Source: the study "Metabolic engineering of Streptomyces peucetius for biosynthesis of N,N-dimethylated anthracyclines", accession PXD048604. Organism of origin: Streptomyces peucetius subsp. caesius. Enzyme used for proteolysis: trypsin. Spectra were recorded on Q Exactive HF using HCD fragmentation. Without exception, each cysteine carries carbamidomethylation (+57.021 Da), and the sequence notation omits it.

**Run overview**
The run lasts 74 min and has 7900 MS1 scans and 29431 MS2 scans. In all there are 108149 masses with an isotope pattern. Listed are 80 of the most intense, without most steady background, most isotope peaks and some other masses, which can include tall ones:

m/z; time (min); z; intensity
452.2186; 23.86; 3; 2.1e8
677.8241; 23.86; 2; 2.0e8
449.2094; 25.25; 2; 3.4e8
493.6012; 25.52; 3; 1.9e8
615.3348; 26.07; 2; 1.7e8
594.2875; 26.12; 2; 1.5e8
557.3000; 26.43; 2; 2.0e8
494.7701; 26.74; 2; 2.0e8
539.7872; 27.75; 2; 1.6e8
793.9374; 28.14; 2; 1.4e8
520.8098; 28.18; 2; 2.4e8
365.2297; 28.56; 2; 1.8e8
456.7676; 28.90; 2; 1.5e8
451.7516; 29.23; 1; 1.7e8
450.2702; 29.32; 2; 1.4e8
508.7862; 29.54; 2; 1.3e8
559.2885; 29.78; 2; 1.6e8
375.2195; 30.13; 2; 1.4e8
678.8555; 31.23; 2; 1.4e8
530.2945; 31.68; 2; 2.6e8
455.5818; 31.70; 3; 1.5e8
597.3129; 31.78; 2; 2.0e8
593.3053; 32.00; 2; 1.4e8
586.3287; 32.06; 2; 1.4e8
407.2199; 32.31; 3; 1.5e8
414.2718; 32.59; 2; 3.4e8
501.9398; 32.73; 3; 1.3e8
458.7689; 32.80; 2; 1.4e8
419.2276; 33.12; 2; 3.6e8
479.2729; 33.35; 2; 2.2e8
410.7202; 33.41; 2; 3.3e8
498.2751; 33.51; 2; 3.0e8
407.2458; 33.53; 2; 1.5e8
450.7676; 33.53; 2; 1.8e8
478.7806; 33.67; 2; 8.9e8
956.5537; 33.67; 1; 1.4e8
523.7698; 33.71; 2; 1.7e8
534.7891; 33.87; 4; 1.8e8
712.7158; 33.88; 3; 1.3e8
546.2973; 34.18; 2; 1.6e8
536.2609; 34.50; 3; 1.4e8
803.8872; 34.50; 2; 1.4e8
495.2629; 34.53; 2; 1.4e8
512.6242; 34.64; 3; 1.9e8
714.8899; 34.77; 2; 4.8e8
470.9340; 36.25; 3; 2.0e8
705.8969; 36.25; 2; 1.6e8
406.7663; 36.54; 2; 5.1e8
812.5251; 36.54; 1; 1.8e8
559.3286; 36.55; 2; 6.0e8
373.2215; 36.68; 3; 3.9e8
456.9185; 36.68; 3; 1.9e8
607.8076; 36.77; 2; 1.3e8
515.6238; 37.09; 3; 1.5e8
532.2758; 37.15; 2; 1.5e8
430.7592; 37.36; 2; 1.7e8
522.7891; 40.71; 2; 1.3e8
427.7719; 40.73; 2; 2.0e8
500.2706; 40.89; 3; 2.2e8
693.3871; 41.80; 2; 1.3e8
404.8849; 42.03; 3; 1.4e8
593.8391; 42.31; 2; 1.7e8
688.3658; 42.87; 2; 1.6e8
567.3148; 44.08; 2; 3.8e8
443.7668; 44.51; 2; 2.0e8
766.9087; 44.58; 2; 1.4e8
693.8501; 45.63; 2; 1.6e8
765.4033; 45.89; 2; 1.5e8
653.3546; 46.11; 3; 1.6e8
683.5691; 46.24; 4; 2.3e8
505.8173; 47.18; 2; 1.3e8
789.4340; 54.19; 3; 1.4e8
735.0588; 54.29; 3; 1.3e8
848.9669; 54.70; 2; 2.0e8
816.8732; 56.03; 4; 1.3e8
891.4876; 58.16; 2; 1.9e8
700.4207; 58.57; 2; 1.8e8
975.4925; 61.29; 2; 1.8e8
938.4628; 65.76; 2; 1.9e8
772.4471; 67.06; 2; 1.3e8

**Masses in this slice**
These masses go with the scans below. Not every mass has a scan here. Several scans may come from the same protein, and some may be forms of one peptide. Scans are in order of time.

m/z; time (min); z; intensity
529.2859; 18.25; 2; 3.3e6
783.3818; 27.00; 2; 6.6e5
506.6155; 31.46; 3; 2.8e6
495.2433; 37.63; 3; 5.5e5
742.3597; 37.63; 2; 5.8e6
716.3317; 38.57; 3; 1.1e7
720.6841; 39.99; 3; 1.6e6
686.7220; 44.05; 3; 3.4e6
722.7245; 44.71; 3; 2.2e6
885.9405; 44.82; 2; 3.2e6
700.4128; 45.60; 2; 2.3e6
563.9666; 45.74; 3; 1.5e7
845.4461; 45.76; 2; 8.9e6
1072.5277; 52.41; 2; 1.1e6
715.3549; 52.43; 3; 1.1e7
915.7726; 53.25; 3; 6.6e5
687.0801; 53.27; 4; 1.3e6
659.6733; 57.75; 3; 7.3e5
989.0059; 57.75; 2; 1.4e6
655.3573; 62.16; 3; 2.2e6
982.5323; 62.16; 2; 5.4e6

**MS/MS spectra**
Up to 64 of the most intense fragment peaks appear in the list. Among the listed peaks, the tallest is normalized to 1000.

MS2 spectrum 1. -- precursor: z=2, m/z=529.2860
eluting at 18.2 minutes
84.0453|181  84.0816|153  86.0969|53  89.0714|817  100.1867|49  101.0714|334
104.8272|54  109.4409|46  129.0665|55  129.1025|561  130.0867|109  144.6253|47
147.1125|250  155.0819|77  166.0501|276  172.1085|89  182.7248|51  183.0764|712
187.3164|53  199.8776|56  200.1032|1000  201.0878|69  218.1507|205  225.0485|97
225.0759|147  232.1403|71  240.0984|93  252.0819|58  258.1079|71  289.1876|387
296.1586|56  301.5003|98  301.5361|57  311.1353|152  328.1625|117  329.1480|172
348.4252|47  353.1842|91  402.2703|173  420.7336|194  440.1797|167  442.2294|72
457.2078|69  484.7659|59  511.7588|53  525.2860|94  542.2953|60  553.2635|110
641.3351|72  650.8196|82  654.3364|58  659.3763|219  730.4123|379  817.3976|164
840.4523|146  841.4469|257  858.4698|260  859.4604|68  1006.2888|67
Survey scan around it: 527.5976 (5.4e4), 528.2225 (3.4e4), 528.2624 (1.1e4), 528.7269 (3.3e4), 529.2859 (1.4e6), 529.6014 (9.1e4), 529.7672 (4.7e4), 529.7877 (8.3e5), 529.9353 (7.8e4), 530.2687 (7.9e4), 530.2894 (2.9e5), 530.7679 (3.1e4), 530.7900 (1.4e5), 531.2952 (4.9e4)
Leading candidate: AQQAEQIAAK (almost certain)
Peak identities: 84.0453 immonium E-H2O; 84.0816 immonium K-NH3; 86.0969 immonium L/I; 101.0714 immonium Q; 129.1025 y1-H2O; 130.0867 y1-NH3; 147.1125 y1; 172.1085 a2; 183.0764 b2-NH3; 200.1032 b2; 201.0878 AE internal; 218.1507 y2; 240.0984 EQ-H2O internal; 258.1079 EQ internal; 289.1876 y3; 311.1353 b3-NH3; 328.1625 b3; 329.1480 QAE internal; 402.2703 y4; 420.7336 y8-H2O++; 442.2294 AEQI internal; 457.2078 QQAE internal; 484.7659 y9-H2O++; 659.3763 y6; 730.4123 y7; 840.4523 y8-H2O; 841.4469 y8-NH3; 858.4698 y8

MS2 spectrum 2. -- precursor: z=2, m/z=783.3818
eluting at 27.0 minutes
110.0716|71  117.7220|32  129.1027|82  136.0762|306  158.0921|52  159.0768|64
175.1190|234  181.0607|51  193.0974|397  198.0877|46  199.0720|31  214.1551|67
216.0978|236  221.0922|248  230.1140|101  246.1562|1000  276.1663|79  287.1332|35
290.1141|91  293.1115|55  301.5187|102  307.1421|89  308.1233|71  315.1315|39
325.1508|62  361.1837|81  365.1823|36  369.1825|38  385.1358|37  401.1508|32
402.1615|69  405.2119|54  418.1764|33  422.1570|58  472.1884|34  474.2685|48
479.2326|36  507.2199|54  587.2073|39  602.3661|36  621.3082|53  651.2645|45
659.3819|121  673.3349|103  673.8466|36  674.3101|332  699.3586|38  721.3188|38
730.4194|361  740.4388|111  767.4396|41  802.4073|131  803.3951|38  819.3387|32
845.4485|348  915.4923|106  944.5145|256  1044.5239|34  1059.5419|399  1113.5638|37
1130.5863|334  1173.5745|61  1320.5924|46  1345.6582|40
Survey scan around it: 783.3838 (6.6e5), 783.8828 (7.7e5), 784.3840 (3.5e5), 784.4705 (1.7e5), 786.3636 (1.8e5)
Leading candidate: SAAYEELKPGDETR (highly likely)
Source protein: Site-2 protease family protein (OGH68_26915, A0ABY6ICJ6)
Peak identities: 136.0762 immonium Y; 158.0921 y1-NH3; 159.0768 b2; 175.1190 y1; 230.1140 b3; 276.1663 y2; 405.2119 y3; 422.1570 YEE internal; 651.2645 b6; 674.3101 y6; 802.4073 y7; 915.4923 y8; 1044.5239 y9; 1173.5745 y10

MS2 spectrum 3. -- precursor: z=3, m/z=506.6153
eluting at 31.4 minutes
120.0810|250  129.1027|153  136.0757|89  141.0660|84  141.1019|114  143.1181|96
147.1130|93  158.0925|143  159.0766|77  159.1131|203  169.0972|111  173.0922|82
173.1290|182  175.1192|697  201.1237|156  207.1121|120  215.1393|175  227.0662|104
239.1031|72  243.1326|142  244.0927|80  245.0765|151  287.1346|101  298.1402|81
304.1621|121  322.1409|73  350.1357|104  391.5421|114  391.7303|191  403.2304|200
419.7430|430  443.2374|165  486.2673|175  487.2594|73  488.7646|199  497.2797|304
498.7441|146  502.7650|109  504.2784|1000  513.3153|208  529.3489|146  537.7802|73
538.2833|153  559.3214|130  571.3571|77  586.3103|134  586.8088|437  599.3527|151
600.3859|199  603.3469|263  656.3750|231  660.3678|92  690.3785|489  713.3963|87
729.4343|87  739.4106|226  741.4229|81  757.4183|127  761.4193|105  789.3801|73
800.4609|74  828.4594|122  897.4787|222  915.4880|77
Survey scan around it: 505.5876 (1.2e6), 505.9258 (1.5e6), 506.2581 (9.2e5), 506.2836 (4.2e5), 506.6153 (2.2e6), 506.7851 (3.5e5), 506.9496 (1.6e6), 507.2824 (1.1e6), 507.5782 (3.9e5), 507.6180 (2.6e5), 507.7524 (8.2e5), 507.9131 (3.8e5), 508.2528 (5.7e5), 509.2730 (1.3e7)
Leading candidate: IRDTIGTASVTVER (almost certain)
Source protein: Site-2 protease family protein (OGH68_26915, A0ABY6ICJ6)
Peak identities: 141.0660 GT-H2O internal; 158.0925 y1-NH3; 159.0766 GT internal; 173.0922 TA internal; 173.1290 VT-CO internal; 175.1192 y1; 201.1237 VT internal; 215.1393 TI internal; 287.1346 y2-NH3; 304.1621 y2; 403.2304 y3; 486.2673 b4; 504.2784 y4; 571.3571 a5; 599.3527 b5; 603.3469 y5; 656.3750 b6; 690.3785 y6; 739.4106 b7-H2O; 757.4183 b7; 761.4193 y7; 800.4609 a8; 828.4594 b8; 897.4787 b9-H2O; 915.4880 b9

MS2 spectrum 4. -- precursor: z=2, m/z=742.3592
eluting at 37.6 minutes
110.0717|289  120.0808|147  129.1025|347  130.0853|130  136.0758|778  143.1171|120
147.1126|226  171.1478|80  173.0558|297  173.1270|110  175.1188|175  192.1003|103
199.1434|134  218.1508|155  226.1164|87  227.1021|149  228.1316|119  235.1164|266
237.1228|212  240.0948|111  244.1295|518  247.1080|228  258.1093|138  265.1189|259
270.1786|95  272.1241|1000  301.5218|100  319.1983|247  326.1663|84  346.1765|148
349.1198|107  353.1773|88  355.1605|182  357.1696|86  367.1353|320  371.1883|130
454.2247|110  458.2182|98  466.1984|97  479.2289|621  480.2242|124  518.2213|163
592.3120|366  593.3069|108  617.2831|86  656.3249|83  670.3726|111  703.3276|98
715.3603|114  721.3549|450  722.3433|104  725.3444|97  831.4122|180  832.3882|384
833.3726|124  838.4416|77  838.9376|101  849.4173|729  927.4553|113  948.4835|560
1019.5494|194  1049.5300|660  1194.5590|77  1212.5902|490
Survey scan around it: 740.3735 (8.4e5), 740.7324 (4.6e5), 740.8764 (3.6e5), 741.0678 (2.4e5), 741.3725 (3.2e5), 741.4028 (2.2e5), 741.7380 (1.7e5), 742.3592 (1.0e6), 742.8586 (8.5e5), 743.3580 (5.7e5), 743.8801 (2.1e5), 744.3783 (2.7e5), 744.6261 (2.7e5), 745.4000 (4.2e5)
Leading candidate: DGVYTVQEICTAK (almost certain)
Source protein: Substrate-binding domain-containing protein (OGH68_29060, A0ABY6IDM4)
Peak identities: 129.1025 y1-H2O; 130.0853 y1-NH3; 136.0758 immonium Y; 147.1126 y1; 173.0558 b2; 218.1508 y2; 237.1228 YT-CO internal; 244.1295 a3; 247.1080 YT-H2O internal; 258.1093 QE internal; 265.1189 YT internal; 272.1241 b3; 319.1983 y3; 479.2289 y4; 518.2213 b5-H2O; 592.3120 y5; 721.3549 y6; 832.3882 y7-NH3; 849.4173 y7; 948.4835 y8; 1049.5300 y9; 1212.5902 y10

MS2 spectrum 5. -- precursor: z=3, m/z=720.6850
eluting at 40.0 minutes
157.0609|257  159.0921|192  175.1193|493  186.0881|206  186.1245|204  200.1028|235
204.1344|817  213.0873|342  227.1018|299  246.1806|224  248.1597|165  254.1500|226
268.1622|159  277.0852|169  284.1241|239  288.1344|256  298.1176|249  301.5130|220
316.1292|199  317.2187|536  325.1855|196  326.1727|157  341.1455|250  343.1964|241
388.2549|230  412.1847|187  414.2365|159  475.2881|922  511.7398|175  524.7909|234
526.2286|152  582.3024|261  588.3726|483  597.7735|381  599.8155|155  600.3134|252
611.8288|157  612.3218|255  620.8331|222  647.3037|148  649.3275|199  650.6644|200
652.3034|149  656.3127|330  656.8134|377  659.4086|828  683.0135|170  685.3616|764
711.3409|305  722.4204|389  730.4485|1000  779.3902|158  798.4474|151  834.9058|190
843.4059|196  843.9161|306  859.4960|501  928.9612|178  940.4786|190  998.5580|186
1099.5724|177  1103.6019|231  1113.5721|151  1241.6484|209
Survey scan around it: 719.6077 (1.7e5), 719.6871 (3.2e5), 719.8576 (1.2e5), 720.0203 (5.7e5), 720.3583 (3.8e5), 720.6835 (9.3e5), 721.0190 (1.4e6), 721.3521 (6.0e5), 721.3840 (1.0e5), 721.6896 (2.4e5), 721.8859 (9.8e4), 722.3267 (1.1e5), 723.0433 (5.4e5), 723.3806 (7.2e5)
Leading candidate: EWKPENANANM(ox)EAAISALGK (highly likely)
Source protein: Substrate-binding domain-containing protein (OGH68_29060, A0ABY6IDM4)
Peak identities: 159.0921 immonium W; 186.1245 y2-H2O; 204.1344 y2; 288.1344 a2; 298.1176 b2-H2O; 316.1292 b2; 317.2187 y3; 341.1455 PEN internal; 343.1964 AAIS internal; 388.2549 y4; 412.1847 PENA internal; 475.2881 y5; 511.7398 b9-H2O++; 526.2286 PENAN internal; 588.3726 y6; 652.3034 b5-H2O; 659.4086 y7; 730.4485 y8; 859.4960 y9; 1241.6484 y13-CH4SO

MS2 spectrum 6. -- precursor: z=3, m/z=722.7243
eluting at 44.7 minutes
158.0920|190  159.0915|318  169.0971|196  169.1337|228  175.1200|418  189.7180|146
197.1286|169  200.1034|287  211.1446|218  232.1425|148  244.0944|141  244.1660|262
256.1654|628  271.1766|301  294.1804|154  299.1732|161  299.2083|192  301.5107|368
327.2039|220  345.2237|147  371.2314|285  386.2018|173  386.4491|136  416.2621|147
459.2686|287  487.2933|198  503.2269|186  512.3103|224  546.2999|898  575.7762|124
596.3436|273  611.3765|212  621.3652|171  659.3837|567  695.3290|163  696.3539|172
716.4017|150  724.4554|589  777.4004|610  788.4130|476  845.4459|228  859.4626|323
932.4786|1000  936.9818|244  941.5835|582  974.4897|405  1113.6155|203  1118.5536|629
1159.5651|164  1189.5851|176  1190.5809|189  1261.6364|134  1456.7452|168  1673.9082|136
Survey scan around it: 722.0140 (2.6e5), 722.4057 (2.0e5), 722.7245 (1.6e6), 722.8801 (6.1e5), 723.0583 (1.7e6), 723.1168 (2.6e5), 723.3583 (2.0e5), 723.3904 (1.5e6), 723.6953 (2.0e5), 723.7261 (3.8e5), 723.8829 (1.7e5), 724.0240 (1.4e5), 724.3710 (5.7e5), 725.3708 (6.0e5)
Leading candidate: AAGISPLPPVTGQDAEISGVQR selected as M+3 (almost certain)
Source protein: Substrate-binding domain-containing protein (OGH68_29060, A0ABY6IDM4)
Peak identities: 158.0920 y1-NH3; 175.1200 y1; 200.1034 b3; 294.1804 PPV internal; 386.2018 y7-NH3++; 459.2686 y4; 546.2999 y5; 659.3837 y6; 777.4004 y15++; 859.4626 y8; 974.4897 y9; 1159.5651 y11; 1456.7452 y14

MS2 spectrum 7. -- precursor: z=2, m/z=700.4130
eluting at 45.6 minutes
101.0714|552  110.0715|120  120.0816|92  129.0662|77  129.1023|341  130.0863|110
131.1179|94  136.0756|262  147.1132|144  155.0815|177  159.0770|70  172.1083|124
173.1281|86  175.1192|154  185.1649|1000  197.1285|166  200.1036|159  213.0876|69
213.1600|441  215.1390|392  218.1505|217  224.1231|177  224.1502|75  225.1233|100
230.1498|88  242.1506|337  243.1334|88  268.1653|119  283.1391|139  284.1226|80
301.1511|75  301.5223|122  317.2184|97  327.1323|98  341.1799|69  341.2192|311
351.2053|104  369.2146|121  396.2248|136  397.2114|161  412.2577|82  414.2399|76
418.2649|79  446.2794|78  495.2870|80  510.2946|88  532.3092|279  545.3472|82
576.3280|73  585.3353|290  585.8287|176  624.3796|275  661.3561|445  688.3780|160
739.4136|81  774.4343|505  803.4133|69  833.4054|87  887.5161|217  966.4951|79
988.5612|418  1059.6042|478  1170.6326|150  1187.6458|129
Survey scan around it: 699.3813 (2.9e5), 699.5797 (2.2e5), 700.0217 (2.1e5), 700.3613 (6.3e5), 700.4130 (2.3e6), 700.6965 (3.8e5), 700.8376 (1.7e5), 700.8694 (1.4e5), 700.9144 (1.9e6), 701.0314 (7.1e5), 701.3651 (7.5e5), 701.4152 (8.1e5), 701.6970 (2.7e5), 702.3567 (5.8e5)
Leading candidate: VLQATLIENTVAK (almost certain)
Source protein: Site-2 protease family protein (OGH68_26915, A0ABY6ICJ6)
Peak identities: 101.0714 immonium Q; 129.1023 y1-H2O; 130.0863 y1-NH3; 147.1132 y1; 172.1083 QA-CO internal; 185.1649 a2; 197.1285 TL-H2O internal; 200.1036 QA internal; 213.1600 b2; 215.1390 TL internal; 218.1505 y2; 225.1233 IE-H2O internal; 242.1506 LQ internal; 243.1334 IE internal; 283.1391 QAT-H2O internal; 301.1511 QAT internal; 317.2184 y3; 341.2192 b3; 412.2577 b4; 418.2649 y4; 495.2870 b5-H2O; 532.3092 y5; 585.3353 y11-H2O++; 585.8287 y11-NH3++; 661.3561 y6; 774.4343 y7; 887.5161 y8; 988.5612 y9; 1059.6042 y10; 1170.6326 y11-NH3

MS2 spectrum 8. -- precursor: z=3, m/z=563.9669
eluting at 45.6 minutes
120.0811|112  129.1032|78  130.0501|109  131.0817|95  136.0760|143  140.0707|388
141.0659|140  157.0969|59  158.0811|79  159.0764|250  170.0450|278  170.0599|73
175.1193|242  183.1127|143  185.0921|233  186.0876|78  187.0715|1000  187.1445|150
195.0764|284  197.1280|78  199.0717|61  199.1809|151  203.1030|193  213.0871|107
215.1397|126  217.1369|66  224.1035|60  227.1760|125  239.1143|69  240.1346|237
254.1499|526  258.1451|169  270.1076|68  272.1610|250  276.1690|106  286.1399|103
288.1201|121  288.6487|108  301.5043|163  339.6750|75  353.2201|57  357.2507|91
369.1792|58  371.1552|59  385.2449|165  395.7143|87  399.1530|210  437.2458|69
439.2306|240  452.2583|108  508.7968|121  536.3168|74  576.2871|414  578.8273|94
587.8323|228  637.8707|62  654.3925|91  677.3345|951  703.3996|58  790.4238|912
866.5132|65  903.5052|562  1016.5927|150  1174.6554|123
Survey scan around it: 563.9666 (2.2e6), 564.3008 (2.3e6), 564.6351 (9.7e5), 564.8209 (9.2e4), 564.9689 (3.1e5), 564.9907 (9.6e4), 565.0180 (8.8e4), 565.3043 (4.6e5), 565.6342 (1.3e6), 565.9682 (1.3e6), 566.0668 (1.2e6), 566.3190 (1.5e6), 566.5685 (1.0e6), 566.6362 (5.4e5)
Leading candidate: ETGEVGTLLITHYTR (almost certain)
Peak identities: 129.1032 VG-CO internal; 131.0817 TG-CO internal; 136.0760 immonium Y; 141.0659 TG-H2O internal; 157.0969 VG internal; 159.0764 TG internal; 175.1193 y1; 187.0715 GE internal; 187.1445 TL-CO internal; 197.1280 TL-H2O internal; 199.1809 LL-CO internal; 203.1030 a2; 213.0871 b2-H2O; 215.1397 TL internal; 227.1760 LL internal; 239.1143 TH internal; 240.1346 VGT-H2O internal; 254.1499 GTL-H2O internal; 258.1451 VGT internal; 270.1076 b3-H2O; 272.1610 GTL internal; 276.1690 y2; 286.1399 GEV internal; 288.1201 b3; 288.6487 y4++; 385.2449 GTLL internal; 395.7143 y6++; 399.1530 b4-H2O; 439.2306 y3; 452.2583 y7++; 508.7968 y8++; 576.2871 y4; 578.8273 y10-H2O++; 587.8323 y10++; 677.3345 y5; 790.4238 y6; 903.5052 y7; 1016.5927 y8; 1174.6554 y10

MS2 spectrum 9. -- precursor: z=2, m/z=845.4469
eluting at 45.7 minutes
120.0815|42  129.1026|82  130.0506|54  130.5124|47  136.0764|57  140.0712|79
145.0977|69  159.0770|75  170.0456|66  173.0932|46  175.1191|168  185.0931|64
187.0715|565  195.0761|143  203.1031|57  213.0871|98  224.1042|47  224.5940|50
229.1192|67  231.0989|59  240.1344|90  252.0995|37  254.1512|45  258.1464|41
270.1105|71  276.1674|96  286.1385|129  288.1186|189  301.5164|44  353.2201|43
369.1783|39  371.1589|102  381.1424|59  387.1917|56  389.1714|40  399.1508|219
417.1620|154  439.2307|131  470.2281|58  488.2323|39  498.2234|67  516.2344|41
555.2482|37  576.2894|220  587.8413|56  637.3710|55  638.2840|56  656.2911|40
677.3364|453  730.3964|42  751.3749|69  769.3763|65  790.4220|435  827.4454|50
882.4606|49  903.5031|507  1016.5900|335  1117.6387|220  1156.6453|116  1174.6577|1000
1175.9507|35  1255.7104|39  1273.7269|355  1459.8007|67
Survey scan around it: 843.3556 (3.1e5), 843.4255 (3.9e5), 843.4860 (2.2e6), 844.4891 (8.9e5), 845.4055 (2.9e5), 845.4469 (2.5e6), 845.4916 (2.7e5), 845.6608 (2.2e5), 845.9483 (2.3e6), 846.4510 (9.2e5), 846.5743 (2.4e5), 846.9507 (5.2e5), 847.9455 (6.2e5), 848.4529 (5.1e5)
Same neutral mass as scan 8, at another charge and at about the same time. The peaks in common include scan 8's y2, y3, y4, y5, y6, y7, y8 and y10.
Leading candidate: ETGEVGTLLITHYTR (almost certain)
Peak identities: 136.0764 immonium Y; 159.0770 TG internal; 175.1191 y1; 187.0715 GE internal; 203.1031 a2; 213.0871 b2-H2O; 229.1192 EV internal; 231.0989 b2; 240.1344 VGT-H2O internal; 258.1464 VGT internal; 270.1105 b3-H2O; 276.1674 y2; 286.1385 GEV internal; 288.1186 b3; 399.1508 b4-H2O; 417.1620 b4; 439.2307 y3; 488.2323 a5; 498.2234 b5-H2O; 516.2344 b5; 576.2894 y4; 637.3710 y11++; 656.2911 b7-H2O; 677.3364 y5; 730.3964 y13++; 769.3763 b8-H2O; 790.4220 y6; 882.4606 b9-H2O; 903.5031 y7; 1016.5900 y8; 1117.6387 y9; 1156.6453 y10-H2O; 1174.6577 y10; 1255.7104 y11-H2O; 1273.7269 y11; 1459.8007 y13

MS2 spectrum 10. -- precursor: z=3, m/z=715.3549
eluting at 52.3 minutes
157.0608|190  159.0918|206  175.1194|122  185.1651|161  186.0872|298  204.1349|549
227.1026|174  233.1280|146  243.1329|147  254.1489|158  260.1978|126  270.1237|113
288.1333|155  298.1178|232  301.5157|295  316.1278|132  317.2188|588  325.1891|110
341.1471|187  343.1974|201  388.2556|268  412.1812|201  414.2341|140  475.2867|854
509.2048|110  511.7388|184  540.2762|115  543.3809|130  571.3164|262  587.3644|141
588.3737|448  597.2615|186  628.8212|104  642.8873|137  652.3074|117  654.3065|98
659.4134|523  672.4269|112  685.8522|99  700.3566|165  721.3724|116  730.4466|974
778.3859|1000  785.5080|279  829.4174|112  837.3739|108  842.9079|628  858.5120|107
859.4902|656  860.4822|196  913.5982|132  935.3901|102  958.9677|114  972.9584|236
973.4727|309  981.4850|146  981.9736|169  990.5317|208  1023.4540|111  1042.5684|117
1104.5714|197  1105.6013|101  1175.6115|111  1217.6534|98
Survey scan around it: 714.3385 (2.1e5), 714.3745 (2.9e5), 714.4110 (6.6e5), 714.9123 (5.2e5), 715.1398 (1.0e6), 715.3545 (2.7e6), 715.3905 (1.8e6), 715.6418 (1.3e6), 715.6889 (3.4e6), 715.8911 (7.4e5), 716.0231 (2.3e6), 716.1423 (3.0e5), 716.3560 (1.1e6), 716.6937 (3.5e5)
Compared with scan 5, this peptide measures about 15.99 Da lighter. Shared peaks include that scan's y2, y3, y4, y5, y6, y7, y8 and y9.
Leading candidate: EWKPENANANMEAAISALGK (almost certain)
Source protein: Substrate-binding domain-containing protein (OGH68_29060, A0ABY6IDM4)
Peak identities: 159.0918 immonium W; 186.0872 NA internal; 204.1349 y2; 227.1026 PE internal; 288.1333 a2; 298.1178 b2-H2O; 316.1278 b2; 317.2188 y3; 341.1471 PEN internal; 343.1974 AAIS internal; 388.2556 y4; 412.1812 PENA internal; 475.2867 y5; 511.7388 b9-H2O++; 588.3737 y6; 597.2615 PENANA internal; 652.3074 b5-H2O; 659.4134 y7; 730.4466 y8; 859.4902 y9; 990.5317 y10; 1023.4540 b9-NH3; 1104.5714 y11; 1175.6115 y12

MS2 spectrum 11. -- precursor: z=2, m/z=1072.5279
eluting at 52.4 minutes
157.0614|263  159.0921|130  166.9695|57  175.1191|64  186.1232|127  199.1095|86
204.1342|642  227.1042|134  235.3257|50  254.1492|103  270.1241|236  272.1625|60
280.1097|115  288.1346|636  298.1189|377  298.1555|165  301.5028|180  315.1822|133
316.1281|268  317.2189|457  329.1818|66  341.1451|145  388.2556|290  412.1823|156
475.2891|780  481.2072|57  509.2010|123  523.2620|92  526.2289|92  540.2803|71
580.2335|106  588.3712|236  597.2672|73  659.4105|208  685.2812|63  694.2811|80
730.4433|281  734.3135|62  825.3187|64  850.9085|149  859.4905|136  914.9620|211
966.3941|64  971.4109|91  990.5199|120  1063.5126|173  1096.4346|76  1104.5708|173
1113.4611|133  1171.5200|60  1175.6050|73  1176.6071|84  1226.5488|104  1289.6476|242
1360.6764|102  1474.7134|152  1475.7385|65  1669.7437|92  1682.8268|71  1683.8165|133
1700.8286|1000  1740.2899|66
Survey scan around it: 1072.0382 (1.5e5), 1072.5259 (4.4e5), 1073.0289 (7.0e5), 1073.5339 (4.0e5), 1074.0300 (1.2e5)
Same neutral mass as scan 10, at another charge and at about the same time. The peaks in common include scan 10's y5, y6, y7, y8, y9, y10, y11 and y12.
Leading candidate: EWKPENANANMEAAISALGK (almost certain)
Source protein: Substrate-binding domain-containing protein (OGH68_29060, A0ABY6IDM4)
Peak identities: 159.0921 immonium W; 186.1232 y2-H2O; 204.1342 y2; 227.1042 PE internal; 288.1346 a2; 298.1189 b2-H2O; 315.1822 WK internal; 316.1281 b2; 317.2189 y3; 329.1818 SALG internal; 341.1451 PEN internal; 388.2556 y4; 412.1823 PENA internal; 475.2891 y5; 523.2620 b4-H2O; 588.3712 y6; 659.4105 y7; 730.4433 y8; 734.3135 b13-H2O++; 850.9085 y17++; 859.4905 y9; 914.9620 y18++; 990.5199 y10; 1063.5126 prec-H2O++; 1104.5708 y11; 1175.6050 y12; 1176.6071 y12 13C; 1289.6476 y13; 1360.6764 y14; 1474.7134 y15; 1669.7437 b15; 1682.8268 y17-H2O; 1683.8165 y17-NH3; 1700.8286 y17

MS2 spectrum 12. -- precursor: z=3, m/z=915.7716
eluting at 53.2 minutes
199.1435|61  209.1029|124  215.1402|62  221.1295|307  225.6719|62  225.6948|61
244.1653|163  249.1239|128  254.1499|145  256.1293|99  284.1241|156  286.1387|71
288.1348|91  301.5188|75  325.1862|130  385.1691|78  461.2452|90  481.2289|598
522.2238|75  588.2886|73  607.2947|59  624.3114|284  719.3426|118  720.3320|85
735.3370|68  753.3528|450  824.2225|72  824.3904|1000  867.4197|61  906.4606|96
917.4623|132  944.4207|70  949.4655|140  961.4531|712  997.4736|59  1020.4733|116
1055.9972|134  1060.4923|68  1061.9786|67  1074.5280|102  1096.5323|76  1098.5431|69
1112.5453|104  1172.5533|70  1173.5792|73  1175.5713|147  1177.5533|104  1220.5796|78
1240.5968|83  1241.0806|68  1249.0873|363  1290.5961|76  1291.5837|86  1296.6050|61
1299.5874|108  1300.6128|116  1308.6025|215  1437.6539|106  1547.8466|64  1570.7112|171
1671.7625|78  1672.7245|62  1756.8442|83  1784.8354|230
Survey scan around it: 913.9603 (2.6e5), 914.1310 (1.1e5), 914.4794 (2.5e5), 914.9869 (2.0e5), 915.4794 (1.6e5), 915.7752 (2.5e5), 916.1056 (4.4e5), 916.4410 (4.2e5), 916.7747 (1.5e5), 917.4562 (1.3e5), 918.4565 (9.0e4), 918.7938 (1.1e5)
Leading candidate: FTGSEIASRFPDFDTIHAEYTGQR (almost certain)
Peak identities: 209.1029 HA internal; 215.1402 TI internal; 221.1295 a2; 249.1239 b2; 288.1348 b3-H2O; 461.2452 y4; 481.2289 y8++; 522.2238 b5; 588.2886 y10++; 607.2947 y5-NH3; 624.3114 y5; 719.3426 y12++; 735.3370 y6-H2O; 753.3528 y6; 824.3904 y7; 944.4207 y8-NH3; 949.4655 b9; 961.4531 y8; 1020.4733 y17++; 1055.9972 y18++; 1074.5280 y9; 1096.5323 b10; 1112.5453 y19++; 1175.5713 y10; 1220.5796 y21++; 1240.5968 y22-NH3++; 1249.0873 y22++; 1290.5961 y11; 1291.5837 b12-NH3; 1308.6025 b12; 1437.6539 y12; 1570.7112 b14; 1671.7625 b15; 1756.8442 a16; 1784.8354 b16

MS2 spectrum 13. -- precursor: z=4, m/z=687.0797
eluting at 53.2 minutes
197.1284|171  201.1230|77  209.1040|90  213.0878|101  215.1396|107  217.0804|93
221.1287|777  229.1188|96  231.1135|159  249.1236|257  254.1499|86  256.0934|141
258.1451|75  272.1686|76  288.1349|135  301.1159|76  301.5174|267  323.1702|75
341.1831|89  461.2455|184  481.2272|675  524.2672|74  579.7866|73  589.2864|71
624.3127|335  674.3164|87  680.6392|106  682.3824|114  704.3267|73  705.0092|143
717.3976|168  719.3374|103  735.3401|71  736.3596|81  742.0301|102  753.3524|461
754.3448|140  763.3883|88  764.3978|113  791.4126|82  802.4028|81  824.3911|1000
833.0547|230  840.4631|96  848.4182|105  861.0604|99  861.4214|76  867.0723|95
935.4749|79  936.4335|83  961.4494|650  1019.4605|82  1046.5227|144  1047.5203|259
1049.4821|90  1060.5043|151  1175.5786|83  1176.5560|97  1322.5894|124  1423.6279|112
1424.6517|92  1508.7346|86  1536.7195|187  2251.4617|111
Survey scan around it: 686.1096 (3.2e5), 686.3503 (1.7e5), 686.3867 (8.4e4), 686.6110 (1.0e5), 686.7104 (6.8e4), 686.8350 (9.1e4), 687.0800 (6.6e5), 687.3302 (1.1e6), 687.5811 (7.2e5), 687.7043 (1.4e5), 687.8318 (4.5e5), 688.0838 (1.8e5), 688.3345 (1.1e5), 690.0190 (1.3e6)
Same neutral mass as scan 12, at another charge and at about the same time. Shared peaks include scan 12's y4, y5, y6, y7, y8, y8++, y10 and y12++.
Leading candidate: FTGSEIASRFPDFDTIHAEYTGQR (highly likely)
Peak identities: 197.1284 TI-H2O internal; 209.1040 HA internal; 213.0878 PD internal; 215.1396 TI internal; 217.0804 SE internal; 221.1287 a2; 231.1135 b2-H2O; 249.1236 b2; 288.1349 b3-H2O; 461.2455 y4; 481.2272 y8++; 579.7866 y10-NH3++; 624.3127 y5; 704.3267 y18+++; 719.3374 y12++; 735.3401 y6-H2O; 742.0301 y19+++; 753.3524 y6; 824.3911 y7; 833.0547 y22+++; 961.4494 y8; 1175.5786 y10; 1176.5560 b11-NH3

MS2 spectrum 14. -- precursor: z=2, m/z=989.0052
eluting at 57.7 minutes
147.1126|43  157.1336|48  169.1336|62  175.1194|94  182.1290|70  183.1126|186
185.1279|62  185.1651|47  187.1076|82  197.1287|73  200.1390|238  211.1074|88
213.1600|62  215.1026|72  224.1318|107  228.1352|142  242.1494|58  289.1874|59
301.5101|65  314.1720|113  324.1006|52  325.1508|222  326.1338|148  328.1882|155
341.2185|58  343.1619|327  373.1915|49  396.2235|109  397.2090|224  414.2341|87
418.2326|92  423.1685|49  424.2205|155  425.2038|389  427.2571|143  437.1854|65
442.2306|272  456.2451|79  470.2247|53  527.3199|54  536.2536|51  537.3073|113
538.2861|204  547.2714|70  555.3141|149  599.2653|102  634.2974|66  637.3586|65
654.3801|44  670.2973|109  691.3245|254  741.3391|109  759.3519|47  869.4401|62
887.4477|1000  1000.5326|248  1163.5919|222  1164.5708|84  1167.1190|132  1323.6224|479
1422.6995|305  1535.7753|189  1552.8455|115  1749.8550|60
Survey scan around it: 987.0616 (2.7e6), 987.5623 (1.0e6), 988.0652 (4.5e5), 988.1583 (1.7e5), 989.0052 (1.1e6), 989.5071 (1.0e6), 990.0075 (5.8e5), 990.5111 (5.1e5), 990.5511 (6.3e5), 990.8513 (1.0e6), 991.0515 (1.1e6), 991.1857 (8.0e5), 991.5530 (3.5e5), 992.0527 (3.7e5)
Leading candidate: QVDVLVCYLPVGSEEAAK (almost certain)
Peak identities: 147.1126 y1; 169.1336 PV-CO internal; 185.1651 VL-CO internal; 187.1076 VD-CO internal; 197.1287 PV internal; 200.1390 a2; 211.1074 b2-NH3; 213.1600 VL internal; 215.1026 VD internal; 228.1352 b2; 289.1874 y3; 314.1720 VDV internal; 324.1006 CY internal; 325.1508 b3-H2O; 326.1338 b3-NH3; 328.1882 DVL internal; 343.1619 b3; 373.1915 LVC internal; 414.2341 a4; 418.2326 y4; 423.1685 VCY internal; 424.2205 b4-H2O; 425.2038 b4-NH3; 427.2571 VDVL internal; 437.1854 CYL internal; 442.2306 b4; 470.2247 PVGSE internal; 527.3199 a5; 536.2536 LVCY internal; 537.3073 b5-H2O; 538.2861 b5-NH3; 547.2714 y5; 555.3141 b5; 599.2653 PVGSEE internal; 634.2974 y6; 637.3586 b6-NH3; 654.3801 b6; 691.3245 y7; 869.4401 y9-H2O; 887.4477 y9; 1000.5326 y10; 1163.5919 y11; 1323.6224 y12; 1422.6995 y13; 1535.7753 y14; 1749.8550 y16

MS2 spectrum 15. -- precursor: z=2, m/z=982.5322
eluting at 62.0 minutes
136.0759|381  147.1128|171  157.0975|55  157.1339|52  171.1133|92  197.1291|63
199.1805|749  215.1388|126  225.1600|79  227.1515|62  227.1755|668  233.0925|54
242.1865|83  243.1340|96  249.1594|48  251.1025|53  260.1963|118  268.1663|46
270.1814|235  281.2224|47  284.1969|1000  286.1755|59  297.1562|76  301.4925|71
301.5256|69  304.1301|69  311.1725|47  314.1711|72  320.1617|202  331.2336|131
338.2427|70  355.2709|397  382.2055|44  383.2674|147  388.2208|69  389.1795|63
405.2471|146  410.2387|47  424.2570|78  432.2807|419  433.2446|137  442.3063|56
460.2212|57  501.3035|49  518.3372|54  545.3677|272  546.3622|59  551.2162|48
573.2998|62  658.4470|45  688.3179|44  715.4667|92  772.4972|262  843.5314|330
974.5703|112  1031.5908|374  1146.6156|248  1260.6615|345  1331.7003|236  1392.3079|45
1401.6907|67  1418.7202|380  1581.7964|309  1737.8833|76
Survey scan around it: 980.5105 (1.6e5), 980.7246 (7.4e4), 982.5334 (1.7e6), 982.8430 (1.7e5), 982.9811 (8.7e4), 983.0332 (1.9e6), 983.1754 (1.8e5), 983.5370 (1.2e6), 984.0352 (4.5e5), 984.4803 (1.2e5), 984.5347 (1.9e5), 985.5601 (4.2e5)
Leading candidate: IIGVYSANDGMAGGIITALK (almost certain)
Source protein: Substrate-binding domain-containing protein (OGH68_29060, A0ABY6IDM4)
Peak identities: 136.0759 immonium Y; 147.1128 y1; 157.0975 GV internal; 171.1133 IG internal; 197.1291 IT-H2O internal; 199.1805 a2; 215.1388 IT internal; 227.1755 b2; 233.0925 YS-H2O internal; 242.1865 y2-H2O; 251.1025 YS internal; 260.1963 y2; 268.1663 ITA-H2O internal; 270.1814 IGV internal; 284.1969 b3; 286.1755 ITA internal; 320.1617 GVY internal; 331.2336 y3; 355.2709 a4; 383.2674 b4; 432.2807 y4; 433.2446 IGVY internal; 545.3677 y5; 658.4470 y6; 715.4667 y7; 772.4972 y8; 843.5314 y9; 974.5703 y10; 1031.5908 y11; 1146.6156 y12; 1260.6615 y13; 1331.7003 y14; 1401.6907 b15-H2O; 1418.7202 y15; 1581.7964 y16; 1737.8833 y18

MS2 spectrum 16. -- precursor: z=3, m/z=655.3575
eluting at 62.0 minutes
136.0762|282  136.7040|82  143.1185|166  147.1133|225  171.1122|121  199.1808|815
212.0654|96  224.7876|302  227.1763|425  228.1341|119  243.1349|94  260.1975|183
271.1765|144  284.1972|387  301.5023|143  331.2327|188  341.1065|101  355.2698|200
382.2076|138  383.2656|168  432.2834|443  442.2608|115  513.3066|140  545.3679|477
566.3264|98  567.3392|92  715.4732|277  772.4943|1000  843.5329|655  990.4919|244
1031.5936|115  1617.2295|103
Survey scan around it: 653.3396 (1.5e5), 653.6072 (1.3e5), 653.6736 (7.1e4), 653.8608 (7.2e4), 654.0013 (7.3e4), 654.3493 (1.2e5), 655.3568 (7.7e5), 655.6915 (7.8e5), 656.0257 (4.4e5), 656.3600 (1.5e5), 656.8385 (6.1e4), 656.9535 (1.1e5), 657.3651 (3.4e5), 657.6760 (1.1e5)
The same neutral mass as scan 15, in a different charge state and at about the same time. The peaks in common include that scan's y2, y3, y4, y5, y7, y8, y9 and y11.
Leading candidate: IIGVYSANDGMAGGIITALK (almost certain)
Source protein: Substrate-binding domain-containing protein (OGH68_29060, A0ABY6IDM4)
Peak identities: 136.0762 immonium Y; 143.1185 IG-CO internal; 147.1133 y1; 171.1122 IG internal; 199.1808 a2; 227.1763 b2; 228.1341 GGI internal; 260.1975 y2; 284.1972 b3; 331.2327 y3; 355.2698 a4; 383.2656 b4; 432.2834 y4; 545.3679 y5; 715.4732 y7; 772.4943 y8; 843.5329 y9; 990.4919 b10; 1031.5936 y11

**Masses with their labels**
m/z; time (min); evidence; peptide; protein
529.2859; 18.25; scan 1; AQQAEQIAAK; -
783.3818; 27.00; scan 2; SAAYEELKPGDETR; Site-2 protease family protein (A0ABY6ICJ6)
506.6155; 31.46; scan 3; IRDTIGTASVTVER; Site-2 protease family protein (A0ABY6ICJ6)
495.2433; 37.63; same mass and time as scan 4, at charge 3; DGVYTVQEICTAK; Substrate-binding domain-containing protein (A0ABY6IDM4)
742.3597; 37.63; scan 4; DGVYTVQEICTAK; Substrate-binding domain-containing protein (A0ABY6IDM4)
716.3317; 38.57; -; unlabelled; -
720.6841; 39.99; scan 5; EWKPENANANM(ox)EAAISALGK; Substrate-binding domain-containing protein (A0ABY6IDM4)
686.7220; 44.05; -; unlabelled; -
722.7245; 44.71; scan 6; AAGISPLPPVTGQDAEISGVQR selected as M+3; Substrate-binding domain-containing protein (A0ABY6IDM4)
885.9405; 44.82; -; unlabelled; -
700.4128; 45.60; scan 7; VLQATLIENTVAK; Site-2 protease family protein (A0ABY6ICJ6)
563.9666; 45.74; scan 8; ETGEVGTLLITHYTR; -
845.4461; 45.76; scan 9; ETGEVGTLLITHYTR; -
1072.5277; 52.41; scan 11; EWKPENANANMEAAISALGK; Substrate-binding domain-containing protein (A0ABY6IDM4)
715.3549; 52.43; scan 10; EWKPENANANMEAAISALGK; Substrate-binding domain-containing protein (A0ABY6IDM4)
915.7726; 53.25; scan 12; FTGSEIASRFPDFDTIHAEYTGQR; -
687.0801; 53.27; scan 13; FTGSEIASRFPDFDTIHAEYTGQR; -
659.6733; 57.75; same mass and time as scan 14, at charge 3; QVDVLVCYLPVGSEEAAK; -
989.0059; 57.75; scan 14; QVDVLVCYLPVGSEEAAK; -
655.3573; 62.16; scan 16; IIGVYSANDGMAGGIITALK; Substrate-binding domain-containing protein (A0ABY6IDM4)
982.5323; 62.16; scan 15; IIGVYSANDGMAGGIITALK; Substrate-binding domain-containing protein (A0ABY6IDM4)

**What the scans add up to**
- Scans 2, 3 and 7: 3 peptides of Site-2 protease family protein (OGH68_26915, A0ABY6ICJ6). These scans cover residues 102-115, 215-228 and 234-246 of its 433 residues.
- Scans 4, 5, 6, 10, 11, 15 and 16: 4 peptides of Substrate-binding domain-containing protein (OGH68_29060, A0ABY6IDM4). These scans cover residues 212-231, 234-275 and 347-359 of its 370 residues.